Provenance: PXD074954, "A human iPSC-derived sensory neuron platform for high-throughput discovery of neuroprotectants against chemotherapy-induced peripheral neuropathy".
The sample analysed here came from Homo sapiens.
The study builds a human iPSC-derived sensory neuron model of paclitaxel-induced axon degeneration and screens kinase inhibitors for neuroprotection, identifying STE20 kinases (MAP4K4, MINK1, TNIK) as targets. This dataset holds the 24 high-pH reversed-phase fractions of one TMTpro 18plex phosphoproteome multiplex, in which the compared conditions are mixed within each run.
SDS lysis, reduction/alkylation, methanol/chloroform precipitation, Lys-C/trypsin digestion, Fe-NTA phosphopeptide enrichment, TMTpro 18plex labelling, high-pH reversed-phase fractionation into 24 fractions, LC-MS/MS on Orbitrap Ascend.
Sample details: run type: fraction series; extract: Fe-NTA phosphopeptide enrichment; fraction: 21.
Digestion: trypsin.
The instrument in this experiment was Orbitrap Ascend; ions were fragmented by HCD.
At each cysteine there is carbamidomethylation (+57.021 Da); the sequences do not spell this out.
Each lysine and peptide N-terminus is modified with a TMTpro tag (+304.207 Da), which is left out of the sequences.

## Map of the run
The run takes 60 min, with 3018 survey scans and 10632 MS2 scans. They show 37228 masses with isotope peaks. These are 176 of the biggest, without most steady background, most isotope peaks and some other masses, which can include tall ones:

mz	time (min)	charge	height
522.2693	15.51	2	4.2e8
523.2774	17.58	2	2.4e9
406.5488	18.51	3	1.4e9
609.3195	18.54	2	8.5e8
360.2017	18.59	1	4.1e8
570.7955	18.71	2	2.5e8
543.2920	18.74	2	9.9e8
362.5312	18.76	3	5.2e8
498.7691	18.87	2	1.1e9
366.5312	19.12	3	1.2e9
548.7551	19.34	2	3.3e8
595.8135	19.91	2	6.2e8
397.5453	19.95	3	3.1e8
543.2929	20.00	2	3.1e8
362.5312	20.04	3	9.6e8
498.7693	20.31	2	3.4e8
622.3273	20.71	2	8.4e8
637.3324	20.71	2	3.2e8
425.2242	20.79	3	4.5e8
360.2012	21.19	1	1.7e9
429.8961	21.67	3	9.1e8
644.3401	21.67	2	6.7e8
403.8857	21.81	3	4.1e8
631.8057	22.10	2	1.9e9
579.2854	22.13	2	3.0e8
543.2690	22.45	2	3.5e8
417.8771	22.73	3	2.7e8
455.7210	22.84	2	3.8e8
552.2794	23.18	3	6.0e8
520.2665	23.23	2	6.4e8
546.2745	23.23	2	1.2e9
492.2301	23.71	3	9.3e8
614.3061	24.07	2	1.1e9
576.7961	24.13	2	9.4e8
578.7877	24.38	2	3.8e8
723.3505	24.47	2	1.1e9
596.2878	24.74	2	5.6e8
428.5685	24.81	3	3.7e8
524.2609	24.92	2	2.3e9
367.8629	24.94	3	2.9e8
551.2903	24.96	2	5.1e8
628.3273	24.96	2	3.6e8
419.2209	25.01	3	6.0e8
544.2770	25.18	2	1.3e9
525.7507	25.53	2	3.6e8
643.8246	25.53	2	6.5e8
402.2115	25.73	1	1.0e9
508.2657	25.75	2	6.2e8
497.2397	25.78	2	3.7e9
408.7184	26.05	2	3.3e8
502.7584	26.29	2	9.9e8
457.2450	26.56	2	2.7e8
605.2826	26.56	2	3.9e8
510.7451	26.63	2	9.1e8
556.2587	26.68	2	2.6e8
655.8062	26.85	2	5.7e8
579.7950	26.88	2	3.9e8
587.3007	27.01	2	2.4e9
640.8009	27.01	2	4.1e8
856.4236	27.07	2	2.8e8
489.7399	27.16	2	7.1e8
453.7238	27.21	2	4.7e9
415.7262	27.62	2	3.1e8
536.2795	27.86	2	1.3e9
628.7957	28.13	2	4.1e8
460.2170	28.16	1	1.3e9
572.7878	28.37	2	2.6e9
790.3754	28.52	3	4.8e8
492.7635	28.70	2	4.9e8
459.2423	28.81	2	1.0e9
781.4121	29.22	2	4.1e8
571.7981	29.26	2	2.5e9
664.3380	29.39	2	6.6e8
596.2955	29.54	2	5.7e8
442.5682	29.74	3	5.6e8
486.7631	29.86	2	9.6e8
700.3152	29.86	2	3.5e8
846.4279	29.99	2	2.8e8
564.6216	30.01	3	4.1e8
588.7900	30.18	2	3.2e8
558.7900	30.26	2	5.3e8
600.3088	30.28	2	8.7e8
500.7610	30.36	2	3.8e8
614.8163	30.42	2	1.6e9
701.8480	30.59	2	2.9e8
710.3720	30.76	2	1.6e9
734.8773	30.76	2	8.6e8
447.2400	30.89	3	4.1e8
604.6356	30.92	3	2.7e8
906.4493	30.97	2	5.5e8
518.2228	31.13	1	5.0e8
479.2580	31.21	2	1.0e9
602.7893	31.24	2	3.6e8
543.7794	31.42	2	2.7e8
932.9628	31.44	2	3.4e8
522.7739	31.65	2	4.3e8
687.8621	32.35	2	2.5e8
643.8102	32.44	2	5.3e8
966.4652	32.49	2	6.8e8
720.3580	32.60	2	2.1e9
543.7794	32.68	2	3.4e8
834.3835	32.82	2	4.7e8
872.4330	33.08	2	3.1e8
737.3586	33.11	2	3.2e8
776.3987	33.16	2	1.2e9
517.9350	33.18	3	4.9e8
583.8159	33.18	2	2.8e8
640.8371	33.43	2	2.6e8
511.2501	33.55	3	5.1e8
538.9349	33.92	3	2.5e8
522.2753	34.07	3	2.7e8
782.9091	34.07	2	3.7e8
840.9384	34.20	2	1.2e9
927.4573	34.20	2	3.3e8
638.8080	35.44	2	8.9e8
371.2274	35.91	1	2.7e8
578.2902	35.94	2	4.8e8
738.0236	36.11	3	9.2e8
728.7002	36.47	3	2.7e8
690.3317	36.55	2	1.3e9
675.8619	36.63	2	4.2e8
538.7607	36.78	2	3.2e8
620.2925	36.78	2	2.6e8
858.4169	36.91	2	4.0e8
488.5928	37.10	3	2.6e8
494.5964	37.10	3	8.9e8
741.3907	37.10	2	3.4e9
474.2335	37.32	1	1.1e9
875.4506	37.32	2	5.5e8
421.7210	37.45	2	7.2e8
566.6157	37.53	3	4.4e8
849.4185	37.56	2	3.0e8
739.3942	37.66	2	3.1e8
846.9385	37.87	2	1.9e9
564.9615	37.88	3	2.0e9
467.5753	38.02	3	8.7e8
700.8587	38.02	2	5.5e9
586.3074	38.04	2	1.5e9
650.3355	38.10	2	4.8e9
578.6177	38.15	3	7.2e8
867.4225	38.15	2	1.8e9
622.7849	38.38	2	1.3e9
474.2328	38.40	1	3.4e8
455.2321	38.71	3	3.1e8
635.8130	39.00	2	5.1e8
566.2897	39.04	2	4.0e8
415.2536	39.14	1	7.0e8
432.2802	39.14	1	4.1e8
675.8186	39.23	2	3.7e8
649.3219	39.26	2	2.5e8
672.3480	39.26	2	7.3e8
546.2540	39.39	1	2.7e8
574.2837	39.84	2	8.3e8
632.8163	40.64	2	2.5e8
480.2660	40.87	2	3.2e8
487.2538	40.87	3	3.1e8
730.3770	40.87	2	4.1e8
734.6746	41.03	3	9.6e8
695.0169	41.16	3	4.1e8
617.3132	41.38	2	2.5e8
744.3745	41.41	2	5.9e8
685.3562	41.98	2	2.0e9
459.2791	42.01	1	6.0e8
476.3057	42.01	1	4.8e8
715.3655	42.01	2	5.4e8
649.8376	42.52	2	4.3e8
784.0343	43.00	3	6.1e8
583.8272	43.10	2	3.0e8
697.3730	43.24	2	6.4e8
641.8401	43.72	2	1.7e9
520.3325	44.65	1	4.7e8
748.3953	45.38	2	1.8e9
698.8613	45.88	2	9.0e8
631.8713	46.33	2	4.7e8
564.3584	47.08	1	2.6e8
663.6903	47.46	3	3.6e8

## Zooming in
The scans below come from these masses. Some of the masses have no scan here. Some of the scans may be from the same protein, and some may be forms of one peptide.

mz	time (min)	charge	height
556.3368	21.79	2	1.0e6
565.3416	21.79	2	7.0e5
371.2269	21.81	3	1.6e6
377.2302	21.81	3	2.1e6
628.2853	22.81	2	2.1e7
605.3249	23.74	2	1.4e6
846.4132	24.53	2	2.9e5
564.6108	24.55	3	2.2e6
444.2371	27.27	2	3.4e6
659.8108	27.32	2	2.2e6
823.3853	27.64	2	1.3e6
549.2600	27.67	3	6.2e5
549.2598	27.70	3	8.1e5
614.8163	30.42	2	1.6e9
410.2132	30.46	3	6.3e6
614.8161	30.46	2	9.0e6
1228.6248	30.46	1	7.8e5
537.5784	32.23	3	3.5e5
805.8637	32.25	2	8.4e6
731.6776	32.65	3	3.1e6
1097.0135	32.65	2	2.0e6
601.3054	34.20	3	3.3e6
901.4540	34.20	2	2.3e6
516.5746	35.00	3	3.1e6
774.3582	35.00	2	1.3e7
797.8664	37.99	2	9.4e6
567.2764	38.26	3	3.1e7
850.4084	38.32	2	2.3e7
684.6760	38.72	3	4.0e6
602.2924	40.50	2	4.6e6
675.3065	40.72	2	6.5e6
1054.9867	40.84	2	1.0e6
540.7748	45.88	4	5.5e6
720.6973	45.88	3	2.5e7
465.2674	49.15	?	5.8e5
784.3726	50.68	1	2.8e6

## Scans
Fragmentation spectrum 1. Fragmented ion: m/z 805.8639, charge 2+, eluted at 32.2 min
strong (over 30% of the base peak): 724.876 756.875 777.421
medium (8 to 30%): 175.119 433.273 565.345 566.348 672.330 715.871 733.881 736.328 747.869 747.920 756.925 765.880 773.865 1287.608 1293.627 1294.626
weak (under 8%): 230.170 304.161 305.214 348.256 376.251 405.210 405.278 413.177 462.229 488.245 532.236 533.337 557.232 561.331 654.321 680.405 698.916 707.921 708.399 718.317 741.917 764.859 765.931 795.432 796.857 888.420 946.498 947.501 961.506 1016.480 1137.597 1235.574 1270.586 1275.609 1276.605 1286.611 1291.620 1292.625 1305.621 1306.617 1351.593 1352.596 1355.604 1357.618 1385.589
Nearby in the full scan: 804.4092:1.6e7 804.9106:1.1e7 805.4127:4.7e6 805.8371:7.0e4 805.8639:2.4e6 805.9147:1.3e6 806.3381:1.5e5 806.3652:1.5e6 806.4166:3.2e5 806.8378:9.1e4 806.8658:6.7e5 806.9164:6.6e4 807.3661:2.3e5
Suggested sequence: QQFS[Phospho]PSM[Oxidation]TER, probability 95%
From: E3 ubiquitin-protein ligase DTX3L (DTX3L, Q8TDB6)
What each peak is: y1 = 175.119; y2 = 304.161; tag ion = 305.214; y3 = 405.210; a1 = 405.278; b1 = 433.273; y4-64 = 488.245; a2 = 533.337; b2 = 561.331; y6-64 = 672.330; a3 = 680.405; b3 = 708.399; y6-18 = 718.317; y6 = 736.328; precursor-98^2 = 756.875; precursor-64^2 = 773.865; b4-98 = 777.421; precursor-18^2 = 796.857; b6-98 = 961.506

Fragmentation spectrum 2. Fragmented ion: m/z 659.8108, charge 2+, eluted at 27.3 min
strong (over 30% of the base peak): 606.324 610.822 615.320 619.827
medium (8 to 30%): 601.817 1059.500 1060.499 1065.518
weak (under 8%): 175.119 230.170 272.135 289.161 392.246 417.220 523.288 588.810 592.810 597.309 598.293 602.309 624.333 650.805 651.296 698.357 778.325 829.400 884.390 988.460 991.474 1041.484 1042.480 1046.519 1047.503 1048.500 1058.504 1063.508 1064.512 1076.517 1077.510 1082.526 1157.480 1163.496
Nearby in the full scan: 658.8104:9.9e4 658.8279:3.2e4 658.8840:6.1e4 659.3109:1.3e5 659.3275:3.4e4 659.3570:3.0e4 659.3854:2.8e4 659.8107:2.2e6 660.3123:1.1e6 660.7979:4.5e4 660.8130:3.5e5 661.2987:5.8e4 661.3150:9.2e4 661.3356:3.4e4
Suggested sequence: SMT[Phospho]PTQNR, probability 99%
From: Tumor necrosis factor receptor superfamily member 21 (TNFRSF21, O75509)
What each peak is: y1 = 175.119; y2-17 = 272.135; y2 = 289.161; b1 = 392.246; y3 = 417.220; b2 = 523.288; y5-18 = 597.309; y5-17 = 598.293; b3-98 = 606.324; precursor-98^2 = 610.822; y5 = 615.320; precursor-18^2 = 650.805; precursor-17^2 = 651.296; y6-98 = 698.357; y6-18 = 778.325; y7-98 = 829.400; b5-18 = 884.390; b7-98 = 1046.519

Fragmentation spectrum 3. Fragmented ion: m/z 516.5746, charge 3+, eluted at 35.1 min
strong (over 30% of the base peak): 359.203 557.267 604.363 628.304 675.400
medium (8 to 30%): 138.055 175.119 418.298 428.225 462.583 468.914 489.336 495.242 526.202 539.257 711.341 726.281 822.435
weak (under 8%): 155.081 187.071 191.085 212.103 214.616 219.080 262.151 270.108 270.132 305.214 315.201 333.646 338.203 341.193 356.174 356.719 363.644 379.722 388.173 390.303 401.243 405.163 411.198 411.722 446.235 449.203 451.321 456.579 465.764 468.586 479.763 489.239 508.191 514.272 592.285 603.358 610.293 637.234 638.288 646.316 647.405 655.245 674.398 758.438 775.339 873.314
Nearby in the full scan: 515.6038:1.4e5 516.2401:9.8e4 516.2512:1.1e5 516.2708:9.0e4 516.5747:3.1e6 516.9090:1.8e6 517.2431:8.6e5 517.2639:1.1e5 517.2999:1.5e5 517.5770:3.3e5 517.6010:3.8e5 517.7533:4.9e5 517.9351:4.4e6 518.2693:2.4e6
Suggested sequence: LADAM[Oxidation]AES[Phospho]PSR, probability 99%
From: BCAS3 microtubule associated cell migration factor (BCAS3, Q9H6U6)
What each peak is: y1 = 175.119; int(AD) = 187.071; int(AM[Oxidation]-28) = 191.085; y4-98^2 = 214.616; int(AM[Oxidation]) = 219.080; y2 = 262.151; tag ion = 305.214; y3-18 = 341.193; y3 = 359.203; y6^2 = 363.644; y7-98^2 = 388.173; a1 = 390.303; b1 = 418.298; y4-98 = 428.225; b2 = 489.336; precursor-64^3 = 495.242; y4-18 = 508.191; y4 = 526.202; y5-98 = 557.267; b3 = 604.363; y6-98 = 628.304; y5-18 = 637.234; a4 = 647.405; y5 = 655.245; b4 = 675.400; y6 = 726.281; b5-64 = 758.438; y7-98 = 775.339; b5 = 822.435; y7 = 873.314

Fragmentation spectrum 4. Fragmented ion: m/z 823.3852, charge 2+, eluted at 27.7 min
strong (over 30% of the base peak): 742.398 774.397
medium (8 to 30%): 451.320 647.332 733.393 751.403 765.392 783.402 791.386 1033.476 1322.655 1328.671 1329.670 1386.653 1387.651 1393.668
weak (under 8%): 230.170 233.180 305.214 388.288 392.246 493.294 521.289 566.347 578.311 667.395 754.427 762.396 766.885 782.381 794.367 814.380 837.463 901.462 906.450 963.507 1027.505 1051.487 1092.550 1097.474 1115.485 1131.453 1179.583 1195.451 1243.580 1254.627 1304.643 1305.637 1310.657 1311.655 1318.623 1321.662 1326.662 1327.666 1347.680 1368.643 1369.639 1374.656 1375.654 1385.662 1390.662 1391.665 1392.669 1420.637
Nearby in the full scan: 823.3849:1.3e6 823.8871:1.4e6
Suggested sequence: SEGS[Phospho]M[Oxidation]STDK, probability 99%
From: SAFB-like transcription modulator (SLTM, Q9NWH9)
What each peak is: tag ion = 305.214; b1 = 392.246; y1 = 451.320; a2 = 493.294; b2 = 521.289; y2 = 566.347; b3 = 578.311; b4-98 = 647.332; y3 = 667.395; y4 = 754.427; precursor-98^2 = 774.397; precursor-64^2 = 791.386; b5-98 = 794.367; precursor-18^2 = 814.380; y5-64 = 837.463; y5 = 901.462; y7-98 = 1027.505; b8-98 = 1097.474; b8-64 = 1131.453; b8 = 1195.451

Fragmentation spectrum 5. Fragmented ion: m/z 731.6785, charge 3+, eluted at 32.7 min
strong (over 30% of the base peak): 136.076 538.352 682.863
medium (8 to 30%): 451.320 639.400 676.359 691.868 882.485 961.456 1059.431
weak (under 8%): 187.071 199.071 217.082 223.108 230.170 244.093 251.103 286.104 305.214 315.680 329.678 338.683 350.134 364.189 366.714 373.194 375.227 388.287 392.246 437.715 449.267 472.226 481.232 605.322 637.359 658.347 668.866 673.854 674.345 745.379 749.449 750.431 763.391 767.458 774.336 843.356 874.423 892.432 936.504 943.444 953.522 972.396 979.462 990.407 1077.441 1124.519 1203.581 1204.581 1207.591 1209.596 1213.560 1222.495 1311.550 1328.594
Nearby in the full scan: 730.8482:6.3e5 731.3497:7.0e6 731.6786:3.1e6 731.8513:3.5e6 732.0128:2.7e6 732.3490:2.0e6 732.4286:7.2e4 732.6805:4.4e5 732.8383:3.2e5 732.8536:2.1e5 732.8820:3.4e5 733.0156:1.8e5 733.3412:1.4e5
Suggested sequence: SGS[Phospho]SASESYADQTSK, probability 50%; alternatively SGSS[Phospho]ASESYADQTSK, probability 45%
The fragments leave the site open.
From: a variant or close relative of YTH domain-containing protein 1 (YTHDC1, Q96MU7)
What each peak is (top candidate): imm. Y = 136.076; int(AD) = 187.071; int(SE-18) = 199.071; int(SE) = 217.082; int(SY-28) = 223.108; int(DQ) = 244.093; int(SY) = 251.103; tag ion = 305.214; int(YAD) = 350.134; y4-18^2 = 375.227; b1 = 392.246; b2 = 449.267; y1 = 451.320; y2 = 538.352; b4-98 = 605.322; y3 = 639.400; b5-98 = 676.359; y4-18 = 749.449; y4-17 = 750.431; b6-98 = 763.391; y4 = 767.458; b5 = 774.336; b6-18 = 843.356; y5 = 882.485; b7-98 = 892.432; y6-17 = 936.504; y6 = 953.522; b7-18 = 972.396; b8-98 = 979.462; b7 = 990.407; b8-18 = 1059.431; b8 = 1077.441; b10-98 = 1213.560; b9-18 = 1222.495; b10 = 1311.550; b11-98 = 1328.594

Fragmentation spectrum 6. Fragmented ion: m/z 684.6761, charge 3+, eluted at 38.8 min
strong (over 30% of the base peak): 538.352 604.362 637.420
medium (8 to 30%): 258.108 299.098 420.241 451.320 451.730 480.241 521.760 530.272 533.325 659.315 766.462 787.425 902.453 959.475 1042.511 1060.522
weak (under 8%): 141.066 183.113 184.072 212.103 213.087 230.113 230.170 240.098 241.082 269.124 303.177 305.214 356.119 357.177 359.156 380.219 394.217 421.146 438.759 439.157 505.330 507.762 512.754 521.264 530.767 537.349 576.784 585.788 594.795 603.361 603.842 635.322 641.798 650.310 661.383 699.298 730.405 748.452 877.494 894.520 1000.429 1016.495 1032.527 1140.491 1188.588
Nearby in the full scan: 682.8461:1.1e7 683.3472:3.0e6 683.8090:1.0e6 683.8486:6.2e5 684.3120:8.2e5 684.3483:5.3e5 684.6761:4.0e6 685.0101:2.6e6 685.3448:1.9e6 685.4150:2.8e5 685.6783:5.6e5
Suggested sequence: DIAGS[Phospho]GDGTQEVSK, probability 99%
From: SAFB-like transcription modulator (SLTM, Q9NWH9)
What each peak is: int(TQ-18) = 212.103; int(TQ) = 230.113; int(QE-18) = 240.098; int(QE) = 258.108; tag ion = 305.214; int(QEV) = 357.177; int(TQE) = 359.156; b1 = 420.241; y5-18^2 = 438.759; y1 = 451.320; a2 = 505.330; b2 = 533.325; y2 = 538.352; b3 = 604.362; y3 = 637.420; b4 = 661.383; b5-98 = 730.405; y4-18 = 748.452; y4 = 766.462; b6-98 = 787.425; y5-17 = 877.494; y5 = 894.520; b7-98 = 902.453; b8-98 = 959.475; b7 = 1000.429; b9-98 = 1060.522; b9-18 = 1140.491; b10-98 = 1188.588

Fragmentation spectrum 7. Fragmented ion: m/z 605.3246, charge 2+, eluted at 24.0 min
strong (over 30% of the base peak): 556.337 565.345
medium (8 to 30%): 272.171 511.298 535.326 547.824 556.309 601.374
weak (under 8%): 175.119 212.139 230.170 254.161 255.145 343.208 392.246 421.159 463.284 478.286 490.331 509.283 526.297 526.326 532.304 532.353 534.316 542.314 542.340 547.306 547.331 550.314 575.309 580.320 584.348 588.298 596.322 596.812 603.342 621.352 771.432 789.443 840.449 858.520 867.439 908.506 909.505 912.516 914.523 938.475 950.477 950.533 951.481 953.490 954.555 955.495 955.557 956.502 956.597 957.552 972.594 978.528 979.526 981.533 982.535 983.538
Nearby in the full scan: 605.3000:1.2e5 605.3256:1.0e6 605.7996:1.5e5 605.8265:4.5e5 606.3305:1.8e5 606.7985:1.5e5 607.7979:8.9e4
Suggested sequence: ARS[Phospho]PAAPR, probability 99%
From: GAS2-like protein 1 (GAS2L1, Q99501)
What each peak is: y1 = 175.119; y2-18 = 254.161; y2-17 = 255.145; y2 = 272.171; y3 = 343.208; int(RS[Phospho]P) = 421.159; y5 = 511.298; b2 = 532.353; precursor-98^2 = 556.337; y6-98 = 580.320; precursor-18^2 = 596.322; precursor-17^2 = 596.812; b3-98 = 601.374; b5 = 867.439; b6 = 938.475

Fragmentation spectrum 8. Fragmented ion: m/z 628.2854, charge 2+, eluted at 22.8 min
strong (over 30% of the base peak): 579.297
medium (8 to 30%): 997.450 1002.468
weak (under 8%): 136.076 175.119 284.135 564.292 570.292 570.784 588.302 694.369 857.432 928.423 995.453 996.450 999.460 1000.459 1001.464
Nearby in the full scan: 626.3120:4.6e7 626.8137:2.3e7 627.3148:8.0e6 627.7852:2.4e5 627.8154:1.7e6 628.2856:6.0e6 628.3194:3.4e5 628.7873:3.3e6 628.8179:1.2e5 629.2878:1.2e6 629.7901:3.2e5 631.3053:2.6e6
Suggested sequence: SSASGYGS[Phospho]R, probability 85%
From: SAFB-like transcription modulator (SLTM, Q9NWH9)
What each peak is: imm. Y = 136.076; y1 = 175.119; precursor-98^2 = 579.297; b5 = 694.369; b6 = 857.432

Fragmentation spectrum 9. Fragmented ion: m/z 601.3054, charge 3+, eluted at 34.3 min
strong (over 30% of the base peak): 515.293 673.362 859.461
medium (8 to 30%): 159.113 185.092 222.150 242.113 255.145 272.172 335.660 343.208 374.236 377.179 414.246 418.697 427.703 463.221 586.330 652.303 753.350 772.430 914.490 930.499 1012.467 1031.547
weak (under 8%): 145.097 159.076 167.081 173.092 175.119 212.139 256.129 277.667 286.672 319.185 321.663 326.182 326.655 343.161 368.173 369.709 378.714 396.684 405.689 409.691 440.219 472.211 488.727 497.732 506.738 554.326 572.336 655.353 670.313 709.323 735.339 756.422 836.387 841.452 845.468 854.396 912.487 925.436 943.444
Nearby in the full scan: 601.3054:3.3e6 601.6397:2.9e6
Suggested sequence: S[Phospho]PTTTASVSATAAPR, probability 99%
From: ETS-related transcription factor Elf-2 (ELF2, Q15723)
What each peak is: int(TA-28) = 145.097; int(AS) = 159.076; int(TA) = 173.092; y1 = 175.119; y2-17 = 255.145; y2 = 272.172; y3-17 = 326.182; y3 = 343.208; y4 = 414.246; b1 = 472.211; y5 = 515.293; b3-98 = 572.336; y6 = 586.330; b3-18 = 652.303; y7-18 = 655.353; b3 = 670.313; y7 = 673.362; b4-18 = 753.350; y8 = 772.430; y9-18 = 841.452; b6-98 = 845.468; b5-18 = 854.396; y9 = 859.461; y10-18 = 912.487; b6-18 = 925.436; y10 = 930.499; b6 = 943.444; b7-18 = 1012.467; y11 = 1031.547

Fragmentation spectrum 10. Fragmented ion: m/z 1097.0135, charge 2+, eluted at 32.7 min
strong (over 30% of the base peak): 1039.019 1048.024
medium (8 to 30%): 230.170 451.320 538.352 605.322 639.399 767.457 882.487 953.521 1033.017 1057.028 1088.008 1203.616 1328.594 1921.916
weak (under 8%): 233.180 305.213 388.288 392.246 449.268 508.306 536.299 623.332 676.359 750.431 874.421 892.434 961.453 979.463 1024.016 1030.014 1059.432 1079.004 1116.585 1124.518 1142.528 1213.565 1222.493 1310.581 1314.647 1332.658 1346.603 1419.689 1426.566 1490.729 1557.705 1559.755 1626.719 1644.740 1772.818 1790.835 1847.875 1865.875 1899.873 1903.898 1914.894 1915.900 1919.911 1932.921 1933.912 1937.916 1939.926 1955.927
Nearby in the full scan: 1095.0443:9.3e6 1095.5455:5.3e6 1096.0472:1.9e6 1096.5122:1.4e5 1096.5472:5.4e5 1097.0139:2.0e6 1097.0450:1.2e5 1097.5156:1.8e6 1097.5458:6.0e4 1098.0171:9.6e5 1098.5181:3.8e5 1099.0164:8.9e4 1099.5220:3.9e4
Suggested sequence: SGSS[Phospho]ASESYADQTSK, probability 95%
From: a variant or close relative of YTH domain-containing protein 1 (YTHDC1, Q96MU7)
What each peak is: tag ion = 305.213; b1 = 392.246; b2 = 449.268; y1 = 451.320; a3 = 508.306; b3 = 536.299; y2 = 538.352; b4-98 = 605.322; y3 = 639.399; b5-98 = 676.359; y4-17 = 750.431; y4 = 767.457; y5 = 882.487; b7-98 = 892.434; y6 = 953.521; b8-98 = 979.463; precursor-98^2 = 1048.024; b8-18 = 1059.432; precursor-18^2 = 1088.008; y7 = 1116.585; b9-98 = 1142.528; y8 = 1203.616; b10-98 = 1213.565; b9-18 = 1222.493; y9-18 = 1314.647; b11-98 = 1328.594; y9 = 1332.658; y10 = 1419.689; b11 = 1426.566; y11 = 1490.729; b13-98 = 1557.705; y12-98 = 1559.755; b14-98 = 1644.740

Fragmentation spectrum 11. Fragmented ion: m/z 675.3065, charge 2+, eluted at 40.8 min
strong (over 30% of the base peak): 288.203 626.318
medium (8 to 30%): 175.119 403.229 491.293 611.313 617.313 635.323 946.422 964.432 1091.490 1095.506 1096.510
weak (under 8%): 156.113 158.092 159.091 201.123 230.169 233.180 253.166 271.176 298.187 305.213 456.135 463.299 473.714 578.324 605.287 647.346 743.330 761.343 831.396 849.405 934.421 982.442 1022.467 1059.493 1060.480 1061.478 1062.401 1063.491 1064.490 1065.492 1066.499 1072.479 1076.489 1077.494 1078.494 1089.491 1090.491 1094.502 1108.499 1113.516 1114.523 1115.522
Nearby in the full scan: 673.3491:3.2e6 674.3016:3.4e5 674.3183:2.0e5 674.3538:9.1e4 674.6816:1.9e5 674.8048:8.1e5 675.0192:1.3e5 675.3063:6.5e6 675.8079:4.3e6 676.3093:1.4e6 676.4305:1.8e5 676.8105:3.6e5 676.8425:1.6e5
Suggested sequence: WSS[Phospho]SDDIR, probability 95%
From: Probable G-protein coupled receptor 162 (GPR162, Q16538)
What each peak is: y1-17 = 158.092; imm. W = 159.091; y1 = 175.119; y2-17 = 271.176; y2 = 288.203; tag ion = 305.213; y3 = 403.229; a1 = 463.299; b1 = 491.293; b2 = 578.324; y5 = 605.287; precursor-98^2 = 626.318; b3-98 = 647.346; y7-98 = 761.343; b5-98 = 849.405; b6-98 = 964.432; b6 = 1062.401

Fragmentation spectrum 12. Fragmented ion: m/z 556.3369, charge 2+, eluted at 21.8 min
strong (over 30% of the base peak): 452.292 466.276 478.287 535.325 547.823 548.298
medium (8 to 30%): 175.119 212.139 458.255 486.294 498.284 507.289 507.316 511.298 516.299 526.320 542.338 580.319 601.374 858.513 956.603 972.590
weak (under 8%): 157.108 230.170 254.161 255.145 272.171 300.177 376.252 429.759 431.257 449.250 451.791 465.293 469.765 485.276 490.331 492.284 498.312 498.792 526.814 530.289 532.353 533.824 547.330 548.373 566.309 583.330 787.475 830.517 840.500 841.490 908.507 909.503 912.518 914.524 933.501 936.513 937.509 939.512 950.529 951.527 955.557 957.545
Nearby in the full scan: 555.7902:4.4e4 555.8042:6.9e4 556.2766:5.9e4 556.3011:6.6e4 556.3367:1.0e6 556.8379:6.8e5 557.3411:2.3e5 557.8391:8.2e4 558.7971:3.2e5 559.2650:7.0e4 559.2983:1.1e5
Suggested sequence: no peptide assigned

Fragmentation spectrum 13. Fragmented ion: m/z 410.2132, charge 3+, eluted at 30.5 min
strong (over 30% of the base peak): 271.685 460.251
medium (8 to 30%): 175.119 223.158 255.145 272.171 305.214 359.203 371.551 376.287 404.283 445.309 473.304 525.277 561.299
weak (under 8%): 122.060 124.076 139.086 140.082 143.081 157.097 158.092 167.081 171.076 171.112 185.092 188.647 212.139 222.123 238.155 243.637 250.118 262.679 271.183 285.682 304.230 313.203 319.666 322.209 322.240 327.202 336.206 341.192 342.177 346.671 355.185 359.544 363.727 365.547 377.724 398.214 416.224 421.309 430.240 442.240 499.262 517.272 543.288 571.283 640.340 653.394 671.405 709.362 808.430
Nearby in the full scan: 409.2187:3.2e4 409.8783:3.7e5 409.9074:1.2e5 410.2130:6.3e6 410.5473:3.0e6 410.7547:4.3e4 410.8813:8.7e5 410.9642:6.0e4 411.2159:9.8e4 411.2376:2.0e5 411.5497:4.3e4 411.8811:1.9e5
Suggested sequence: VS[Phospho]PTTSPR, probability 99%
From: GAS2-like protein 1 (GAS2L1, Q99501)
What each peak is: y1-17 = 158.092; y1 = 175.119; y2-17 = 255.145; y2 = 272.171; tag ion = 305.214; y3-18 = 341.192; y3-17 = 342.177; y3 = 359.203; a1 = 376.287; b1 = 404.283; y4-18 = 442.240; y4 = 460.251; b2-98 = 473.304; a2 = 543.288; y5 = 561.299; b2 = 571.283; a3 = 640.340; b4-98 = 671.405

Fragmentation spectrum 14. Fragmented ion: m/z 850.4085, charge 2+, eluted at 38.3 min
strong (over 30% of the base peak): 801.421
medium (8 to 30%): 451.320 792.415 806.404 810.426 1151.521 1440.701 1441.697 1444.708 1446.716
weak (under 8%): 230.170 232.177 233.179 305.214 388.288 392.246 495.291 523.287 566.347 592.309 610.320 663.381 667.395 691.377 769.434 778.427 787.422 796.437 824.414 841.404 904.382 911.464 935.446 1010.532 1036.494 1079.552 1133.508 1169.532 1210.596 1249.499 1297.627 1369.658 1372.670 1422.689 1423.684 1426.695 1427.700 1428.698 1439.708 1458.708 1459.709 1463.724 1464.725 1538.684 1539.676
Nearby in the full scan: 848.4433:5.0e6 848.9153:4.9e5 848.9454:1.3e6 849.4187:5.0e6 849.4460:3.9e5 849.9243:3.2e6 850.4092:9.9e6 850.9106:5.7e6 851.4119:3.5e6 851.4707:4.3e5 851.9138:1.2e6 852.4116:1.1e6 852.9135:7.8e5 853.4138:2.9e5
Suggested sequence: SMS[Phospho]VDETDK, probability 99%
From: Cordon-bleu protein-like 1 (COBLL1, Q53SF7)
What each peak is: tag ion = 305.214; b1 = 392.246; y1 = 451.320; a2 = 495.291; b2 = 523.287; y2 = 566.347; b3-98 = 592.309; y3 = 667.395; b4-98 = 691.377; y4-18 = 778.427; y4 = 796.437; precursor-98^2 = 801.421; b5-98 = 806.404; precursor-18^2 = 841.404; b5 = 904.382; y5 = 911.464; b6-98 = 935.446; y6 = 1010.532; b7-98 = 1036.494; y7-98 = 1079.552; b8-98 = 1151.521; y8-98 = 1210.596; b8 = 1249.499

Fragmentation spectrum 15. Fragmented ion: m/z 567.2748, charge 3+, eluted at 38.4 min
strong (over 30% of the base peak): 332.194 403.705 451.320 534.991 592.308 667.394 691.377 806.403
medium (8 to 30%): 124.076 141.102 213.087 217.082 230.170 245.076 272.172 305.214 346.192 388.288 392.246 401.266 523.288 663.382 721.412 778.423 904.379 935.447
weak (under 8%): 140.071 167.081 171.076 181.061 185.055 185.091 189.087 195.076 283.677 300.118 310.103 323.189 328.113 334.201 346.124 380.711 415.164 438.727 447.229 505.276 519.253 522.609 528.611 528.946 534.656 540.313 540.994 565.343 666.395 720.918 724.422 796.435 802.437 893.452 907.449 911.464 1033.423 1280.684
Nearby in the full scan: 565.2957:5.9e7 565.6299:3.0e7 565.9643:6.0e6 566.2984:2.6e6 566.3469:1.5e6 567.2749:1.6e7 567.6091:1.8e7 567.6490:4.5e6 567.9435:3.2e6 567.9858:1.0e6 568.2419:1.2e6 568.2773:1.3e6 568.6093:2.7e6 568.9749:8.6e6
Same neutral mass as scan 14, in a different charge state and at about the same time. The peaks in common include that scan's b1, b2, b5, y1, y3, y4 and y5.
Suggested sequence: SMS[Phospho]VDETDK, probability 99%
From: Cordon-bleu protein-like 1 (COBLL1, Q53SF7)
What each peak is: int(TD-28) = 189.087; int(TD) = 217.082; int(DE) = 245.076; y2^2 = 283.677; tag ion = 305.214; int(DET-18) = 328.113; y3^2 = 334.201; int(DET) = 346.124; b1 = 392.246; y5-18^2 = 447.229; y1 = 451.320; b2-18 = 505.276; b2 = 523.288; b3-98 = 592.308; y3 = 667.394; b4-98 = 691.377; y4-18 = 778.423; y4 = 796.435; b5-98 = 806.403; y5-18 = 893.452; b5 = 904.379; y5 = 911.464; b6-98 = 935.447; b6 = 1033.423

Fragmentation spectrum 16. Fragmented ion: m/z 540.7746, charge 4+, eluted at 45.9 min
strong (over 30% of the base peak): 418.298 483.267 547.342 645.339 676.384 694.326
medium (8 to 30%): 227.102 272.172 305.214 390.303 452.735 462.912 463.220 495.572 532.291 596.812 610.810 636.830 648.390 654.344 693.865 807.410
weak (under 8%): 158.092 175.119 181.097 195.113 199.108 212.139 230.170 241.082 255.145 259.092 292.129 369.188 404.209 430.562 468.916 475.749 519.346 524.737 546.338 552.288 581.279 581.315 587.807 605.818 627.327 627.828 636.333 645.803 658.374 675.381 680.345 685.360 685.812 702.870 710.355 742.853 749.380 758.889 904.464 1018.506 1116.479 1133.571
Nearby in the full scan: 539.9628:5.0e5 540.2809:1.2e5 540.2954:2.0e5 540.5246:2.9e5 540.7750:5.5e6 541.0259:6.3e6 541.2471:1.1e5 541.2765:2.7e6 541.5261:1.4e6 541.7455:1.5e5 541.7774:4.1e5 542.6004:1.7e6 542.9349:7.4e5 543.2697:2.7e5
Suggested sequence: LEEPPELNRQS[Phospho]PNPR, probability 99%
From: Interferon regulatory factor 2-binding protein 2 (IRF2BP2, Q7Z5L9)
What each peak is: y1-17 = 158.092; y1 = 175.119; int(PP) = 195.113; int(EP-28) = 199.108; int(EP) = 227.102; int(EE-18) = 241.082; y2-17 = 255.145; int(EE) = 259.092; y2 = 272.172; tag ion = 305.214; y3-17 = 369.188; a1 = 390.303; b1 = 418.298; y11^3 = 463.220; y8-98^2 = 475.749; y4 = 483.267; y12^3 = 495.572; a2 = 519.346; y8^2 = 524.737; y9-98^2 = 532.291; b2 = 547.342; y5-98 = 552.288; y9^2 = 581.279; y10-98^2 = 596.812; y11-98^2 = 645.339; y10^2 = 645.803; a3 = 648.390; b3-18 = 658.374; b3 = 676.384; y6-98 = 680.345; y11-17^2 = 685.812; y12-98^2 = 693.865; y11^2 = 694.326; y12^2 = 742.853

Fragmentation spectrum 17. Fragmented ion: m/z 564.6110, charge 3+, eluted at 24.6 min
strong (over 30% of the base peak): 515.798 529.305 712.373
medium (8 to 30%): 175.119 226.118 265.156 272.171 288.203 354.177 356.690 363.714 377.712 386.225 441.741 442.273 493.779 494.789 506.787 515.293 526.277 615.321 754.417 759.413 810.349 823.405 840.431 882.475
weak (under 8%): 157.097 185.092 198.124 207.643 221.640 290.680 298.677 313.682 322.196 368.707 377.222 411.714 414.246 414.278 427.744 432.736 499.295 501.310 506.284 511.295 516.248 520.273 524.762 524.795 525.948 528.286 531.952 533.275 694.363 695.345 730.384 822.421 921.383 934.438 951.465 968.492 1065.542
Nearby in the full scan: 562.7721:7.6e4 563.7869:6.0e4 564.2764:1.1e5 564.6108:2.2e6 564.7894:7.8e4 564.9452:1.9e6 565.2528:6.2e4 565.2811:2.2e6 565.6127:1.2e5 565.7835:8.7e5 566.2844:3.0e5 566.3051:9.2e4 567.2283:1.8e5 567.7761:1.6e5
Suggested sequence: HSPQQPSNGS[Phospho]LR, probability 98%
From: Tight junction protein 1 (TJP1, Q07157)
What each peak is: int(SP-28) = 157.097; y1 = 175.119; int(SP) = 185.092; int(PQ-28) = 198.124; b1^2 = 221.640; int(PQ) = 226.118; b2^2 = 265.156; y2 = 288.203; b3^2 = 313.682; int(PQQ) = 354.177; y7-98^2 = 356.690; b4-18^2 = 368.707; b4^2 = 377.712; y4-98 = 414.246; a1 = 414.278; b5-18^2 = 432.736; b5^2 = 441.741; b1 = 442.273; a2 = 501.310; b2-18 = 511.295; y5-98 = 528.286; b2 = 529.305; precursor-98^3 = 531.952; y10-98^2 = 533.275; y6-98 = 615.321; y7-98 = 712.373; b4 = 754.417; y7 = 810.349; y8-98 = 840.431; b5 = 882.475; y8-17 = 921.383; y9-98 = 968.492; y10-98 = 1065.542

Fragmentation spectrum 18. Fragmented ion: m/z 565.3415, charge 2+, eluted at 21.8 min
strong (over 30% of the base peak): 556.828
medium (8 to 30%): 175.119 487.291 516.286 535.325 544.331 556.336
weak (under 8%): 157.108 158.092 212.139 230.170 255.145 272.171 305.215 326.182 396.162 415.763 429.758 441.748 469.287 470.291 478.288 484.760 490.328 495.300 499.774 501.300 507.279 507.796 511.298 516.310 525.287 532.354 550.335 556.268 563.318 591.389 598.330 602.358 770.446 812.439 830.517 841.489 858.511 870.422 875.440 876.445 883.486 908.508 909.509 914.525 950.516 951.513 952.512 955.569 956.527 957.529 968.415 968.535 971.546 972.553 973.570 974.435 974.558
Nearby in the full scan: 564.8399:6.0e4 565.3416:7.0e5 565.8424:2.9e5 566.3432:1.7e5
Against scan 7, the neutral mass is about 79.97 Da lighter. Shared peaks include scan 7's b2, y1, y2 and y5. Shifted by that mass: that scan's b6 to 858.511.
Suggested sequence: ARSPAAPR, probability 95%
From: GAS2-like protein 1 (GAS2L1, Q99501)
What each peak is: y1-18 = 157.108; y1-17 = 158.092; y1 = 175.119; y2-17 = 255.145; y2 = 272.171; tag ion = 305.215; y3-17 = 326.182; b6^2 = 429.758; b7^2 = 478.288; y5 = 511.298; b2 = 532.354; precursor-18^2 = 556.336; precursor-17^2 = 556.828; a3 = 591.389; y6 = 598.330; b3-17 = 602.358; b5-17 = 770.446; a6 = 830.517; b6-17 = 841.489; b6 = 858.511; b7 = 955.569

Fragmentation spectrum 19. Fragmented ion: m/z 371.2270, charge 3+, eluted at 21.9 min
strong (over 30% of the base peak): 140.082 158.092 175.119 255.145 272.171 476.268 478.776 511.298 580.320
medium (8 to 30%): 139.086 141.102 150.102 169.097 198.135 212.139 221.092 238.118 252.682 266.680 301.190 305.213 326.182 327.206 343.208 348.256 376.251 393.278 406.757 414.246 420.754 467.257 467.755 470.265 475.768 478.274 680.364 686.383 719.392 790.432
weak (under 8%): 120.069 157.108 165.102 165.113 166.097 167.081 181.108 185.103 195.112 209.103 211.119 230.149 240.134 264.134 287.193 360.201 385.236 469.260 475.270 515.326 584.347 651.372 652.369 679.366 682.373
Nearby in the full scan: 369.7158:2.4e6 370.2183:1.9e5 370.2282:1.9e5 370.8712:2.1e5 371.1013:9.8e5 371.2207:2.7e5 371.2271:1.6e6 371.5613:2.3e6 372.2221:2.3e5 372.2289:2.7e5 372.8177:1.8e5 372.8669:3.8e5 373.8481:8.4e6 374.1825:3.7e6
Relative to scan 18, this peptide measures about 18.01 Da lighter. Shared peaks include that scan's y1, y2 and y5. Shifted by that mass, divided by the ion's charge: that scan's b6^2 to 420.754, y6 to 580.320.
Suggested sequence: ARS[Dehydrated]PAAPR, probability 90%
From: GAS2-like protein 1 (GAS2L1, Q99501)
What each peak is: int(S[Dehydrated]P-28) = 139.086; int(PA-28) = 141.102; y1-18 = 157.108; y1-17 = 158.092; int(S[Dehydrated]P) = 167.081; int(PA) = 169.097; y1 = 175.119; int(S[Dehydrated]PA) = 238.118; int(PAA) = 240.134; y2-17 = 255.145; b2^2 = 266.680; y2 = 272.171; b3^2 = 301.190; tag ion = 305.213; y3-17 = 326.182; y3 = 343.208; a1 = 348.256; y7-17^2 = 360.201; b1 = 376.251; b5^2 = 385.236; y4 = 414.246; b6^2 = 420.754; y5 = 511.298; b2-17 = 515.326; y6 = 580.320; b3-17 = 584.347; y7-17 = 719.392

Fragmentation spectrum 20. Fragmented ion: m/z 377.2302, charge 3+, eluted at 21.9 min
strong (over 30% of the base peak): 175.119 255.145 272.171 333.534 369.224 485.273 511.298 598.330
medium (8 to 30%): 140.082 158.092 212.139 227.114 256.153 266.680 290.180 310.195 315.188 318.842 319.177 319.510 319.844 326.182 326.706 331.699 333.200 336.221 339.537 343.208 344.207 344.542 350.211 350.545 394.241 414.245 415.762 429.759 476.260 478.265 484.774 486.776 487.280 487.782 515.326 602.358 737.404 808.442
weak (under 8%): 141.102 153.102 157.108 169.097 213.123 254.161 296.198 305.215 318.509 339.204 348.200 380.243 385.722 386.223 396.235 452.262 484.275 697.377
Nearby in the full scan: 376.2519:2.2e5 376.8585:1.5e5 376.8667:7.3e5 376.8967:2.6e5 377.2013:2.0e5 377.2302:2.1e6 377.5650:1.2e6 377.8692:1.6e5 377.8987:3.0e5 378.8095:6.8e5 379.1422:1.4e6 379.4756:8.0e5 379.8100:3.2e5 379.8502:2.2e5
The same neutral mass as scan 18, at another charge and at about the same time. Recurring here: that scan's b6^2, y1, y2, y5 and y6.
Suggested sequence: ARSPAAPR, probability 99%
From: GAS2-like protein 1 (GAS2L1, Q99501)
What each peak is: int(PA-28) = 141.102; y1-18 = 157.108; y1-17 = 158.092; int(PA) = 169.097; y1 = 175.119; y2-18 = 254.161; y2-17 = 255.145; y5^2 = 256.153; b2^2 = 266.680; y2 = 272.171; tag ion = 305.215; b3^2 = 310.195; y3-17 = 326.182; y3 = 343.208; b4-17^2 = 350.211; b5-17^2 = 385.722; b5^2 = 394.241; y4-18 = 396.235; y4 = 414.245; b6^2 = 429.759; y5 = 511.298; b2-17 = 515.326; y6 = 598.330; b3-17 = 602.358; y7-17 = 737.404

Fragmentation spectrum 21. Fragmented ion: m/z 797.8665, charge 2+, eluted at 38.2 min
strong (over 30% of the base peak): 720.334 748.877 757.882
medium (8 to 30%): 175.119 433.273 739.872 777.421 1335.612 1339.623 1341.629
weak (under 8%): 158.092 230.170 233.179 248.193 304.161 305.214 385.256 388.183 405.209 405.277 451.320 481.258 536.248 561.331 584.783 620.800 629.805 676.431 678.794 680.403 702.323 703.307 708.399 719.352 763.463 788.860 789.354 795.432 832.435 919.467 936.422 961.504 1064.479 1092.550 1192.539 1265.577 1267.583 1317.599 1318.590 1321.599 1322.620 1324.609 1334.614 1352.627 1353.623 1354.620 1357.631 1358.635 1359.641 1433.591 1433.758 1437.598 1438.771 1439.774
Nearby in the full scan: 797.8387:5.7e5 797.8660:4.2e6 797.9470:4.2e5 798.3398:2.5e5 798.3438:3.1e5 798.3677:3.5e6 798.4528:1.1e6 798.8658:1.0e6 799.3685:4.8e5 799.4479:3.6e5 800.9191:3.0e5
Relative to scan 1, the neutral mass is about 15.99 Da lighter. Shared peaks include scan 1's b1, b2, b3, y1, y2 and y3. Shifted by that mass: that scan's y6 to 720.334.
Suggested sequence: QQFS[Phospho]PSMTER, probability 99%
From: E3 ubiquitin-protein ligase DTX3L (DTX3L, Q8TDB6)
What each peak is: y1-17 = 158.092; y1 = 175.119; y2 = 304.161; tag ion = 305.214; y3-17 = 388.183; y3 = 405.209; a1 = 405.277; b1 = 433.273; y4 = 536.248; b2 = 561.331; a3 = 680.403; y6-18 = 702.323; y6-17 = 703.307; b3 = 708.399; y6 = 720.334; precursor-98^2 = 748.877; b4-98 = 777.421; precursor-18^2 = 788.860; precursor-17^2 = 789.354; y8-98 = 936.422; b6-98 = 961.504; y9-98 = 1064.479; b7-98 = 1092.550

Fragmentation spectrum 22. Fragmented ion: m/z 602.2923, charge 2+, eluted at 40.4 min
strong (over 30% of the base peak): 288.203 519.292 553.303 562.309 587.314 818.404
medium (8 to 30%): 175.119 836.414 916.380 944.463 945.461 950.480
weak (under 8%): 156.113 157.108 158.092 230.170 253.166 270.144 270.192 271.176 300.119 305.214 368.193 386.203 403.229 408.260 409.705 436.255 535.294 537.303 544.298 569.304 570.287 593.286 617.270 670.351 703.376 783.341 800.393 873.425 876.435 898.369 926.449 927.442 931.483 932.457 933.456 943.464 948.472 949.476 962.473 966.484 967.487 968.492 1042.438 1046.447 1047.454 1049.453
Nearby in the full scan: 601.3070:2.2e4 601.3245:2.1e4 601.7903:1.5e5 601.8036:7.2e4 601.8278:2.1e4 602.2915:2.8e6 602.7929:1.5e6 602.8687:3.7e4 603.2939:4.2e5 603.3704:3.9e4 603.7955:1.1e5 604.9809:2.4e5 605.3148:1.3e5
Suggested sequence: MT[Phospho]PSDLR, probability 99%
From: GAS2-like protein 1 (GAS2L1, Q99501)
What each peak is: y1-18 = 157.108; y1-17 = 158.092; y1 = 175.119; y2-18 = 270.192; y2-17 = 271.176; y2 = 288.203; int(PSD) = 300.119; tag ion = 305.214; y3-17 = 386.203; y3 = 403.229; a1 = 408.260; b1 = 436.255; b2-98 = 519.292; precursor-98^2 = 553.303; y5-18 = 569.304; y5-17 = 570.287; y5 = 587.314; precursor-18^2 = 593.286; b2 = 617.270; y6-98 = 670.351; b4-98 = 703.376; b4-18 = 783.341; b5-98 = 818.404; b5-18 = 898.369; b5 = 916.380; b6-98 = 931.483

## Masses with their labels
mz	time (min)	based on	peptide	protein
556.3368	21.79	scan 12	unlabelled	-
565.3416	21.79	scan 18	ARSPAAPR	GAS2L1
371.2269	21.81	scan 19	ARS[Dehydrated]PAAPR	GAS2L1
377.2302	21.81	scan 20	ARSPAAPR	GAS2L1
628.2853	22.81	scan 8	SSASGYGS[Phospho]R	SLTM
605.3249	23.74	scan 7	ARS[Phospho]PAAPR	GAS2L1
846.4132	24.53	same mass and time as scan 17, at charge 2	HSPQQPSNGS[Phospho]LR	TJP1
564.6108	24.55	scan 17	HSPQQPSNGS[Phospho]LR	TJP1
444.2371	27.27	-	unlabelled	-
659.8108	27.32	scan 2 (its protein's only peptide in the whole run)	SMT[Phospho]PTQNR	TNFRSF21 (rests on one peptide)
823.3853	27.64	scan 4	SEGS[Phospho]M[Oxidation]STDK	SLTM
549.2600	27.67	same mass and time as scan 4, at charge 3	SEGS[Phospho]M[Oxidation]STDK	SLTM
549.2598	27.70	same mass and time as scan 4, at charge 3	SEGS[Phospho]M[Oxidation]STDK	SLTM
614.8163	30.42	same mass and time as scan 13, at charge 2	VS[Phospho]PTTSPR	GAS2L1
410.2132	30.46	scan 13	VS[Phospho]PTTSPR	GAS2L1
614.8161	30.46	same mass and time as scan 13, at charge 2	VS[Phospho]PTTSPR	GAS2L1
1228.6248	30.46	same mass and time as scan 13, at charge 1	VS[Phospho]PTTSPR	GAS2L1
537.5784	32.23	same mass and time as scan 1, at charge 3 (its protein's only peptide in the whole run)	QQFS[Phospho]PSM[Oxidation]TER	DTX3L (rests on one peptide)
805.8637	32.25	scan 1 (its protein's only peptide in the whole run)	QQFS[Phospho]PSM[Oxidation]TER	DTX3L (rests on one peptide)
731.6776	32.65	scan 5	SGS[Phospho]SASESYADQTSK (site uncertain)	a variant or close relative of YTHDC1
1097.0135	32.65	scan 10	SGSS[Phospho]ASESYADQTSK	a variant or close relative of YTHDC1
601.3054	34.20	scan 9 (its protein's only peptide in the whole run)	S[Phospho]PTTTASVSATAAPR	ELF2 (rests on one peptide)
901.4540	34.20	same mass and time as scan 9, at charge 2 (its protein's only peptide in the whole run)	S[Phospho]PTTTASVSATAAPR	ELF2 (rests on one peptide)
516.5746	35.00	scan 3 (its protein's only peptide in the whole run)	LADAM[Oxidation]AES[Phospho]PSR	BCAS3 (rests on one peptide)
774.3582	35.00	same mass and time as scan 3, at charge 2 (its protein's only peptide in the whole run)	LADAM[Oxidation]AES[Phospho]PSR	BCAS3 (rests on one peptide)
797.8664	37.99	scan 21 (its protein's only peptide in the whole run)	QQFS[Phospho]PSMTER	DTX3L (rests on one peptide)
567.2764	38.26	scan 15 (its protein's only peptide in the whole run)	SMS[Phospho]VDETDK	COBLL1 (rests on one peptide)
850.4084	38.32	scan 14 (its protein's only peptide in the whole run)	SMS[Phospho]VDETDK	COBLL1 (rests on one peptide)
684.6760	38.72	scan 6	DIAGS[Phospho]GDGTQEVSK	SLTM
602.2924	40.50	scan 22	MT[Phospho]PSDLR	GAS2L1
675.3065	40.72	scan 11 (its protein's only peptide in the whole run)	WSS[Phospho]SDDIR	GPR162 (rests on one peptide)
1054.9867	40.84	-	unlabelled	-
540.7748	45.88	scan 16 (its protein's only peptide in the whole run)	LEEPPELNRQS[Phospho]PNPR	IRF2BP2 (rests on one peptide)
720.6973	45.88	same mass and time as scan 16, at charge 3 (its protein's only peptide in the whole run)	LEEPPELNRQS[Phospho]PNPR	IRF2BP2 (rests on one peptide)
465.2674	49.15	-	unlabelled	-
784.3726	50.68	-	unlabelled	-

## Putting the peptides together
- Scans 4, 6 and 8: 3 peptides of SAFB-like transcription modulator (SLTM, Q9NWH9). These scans cover residues 197-210, 885-893 and 922-930 of its 1034 residues.
- Scans 7, 13, 18, 19, 20 and 22: 3 peptides of GAS2-like protein 1 (GAS2L1, Q99501). These scans cover residues 200-206, 296-303 and 477-484 of its 681 residues.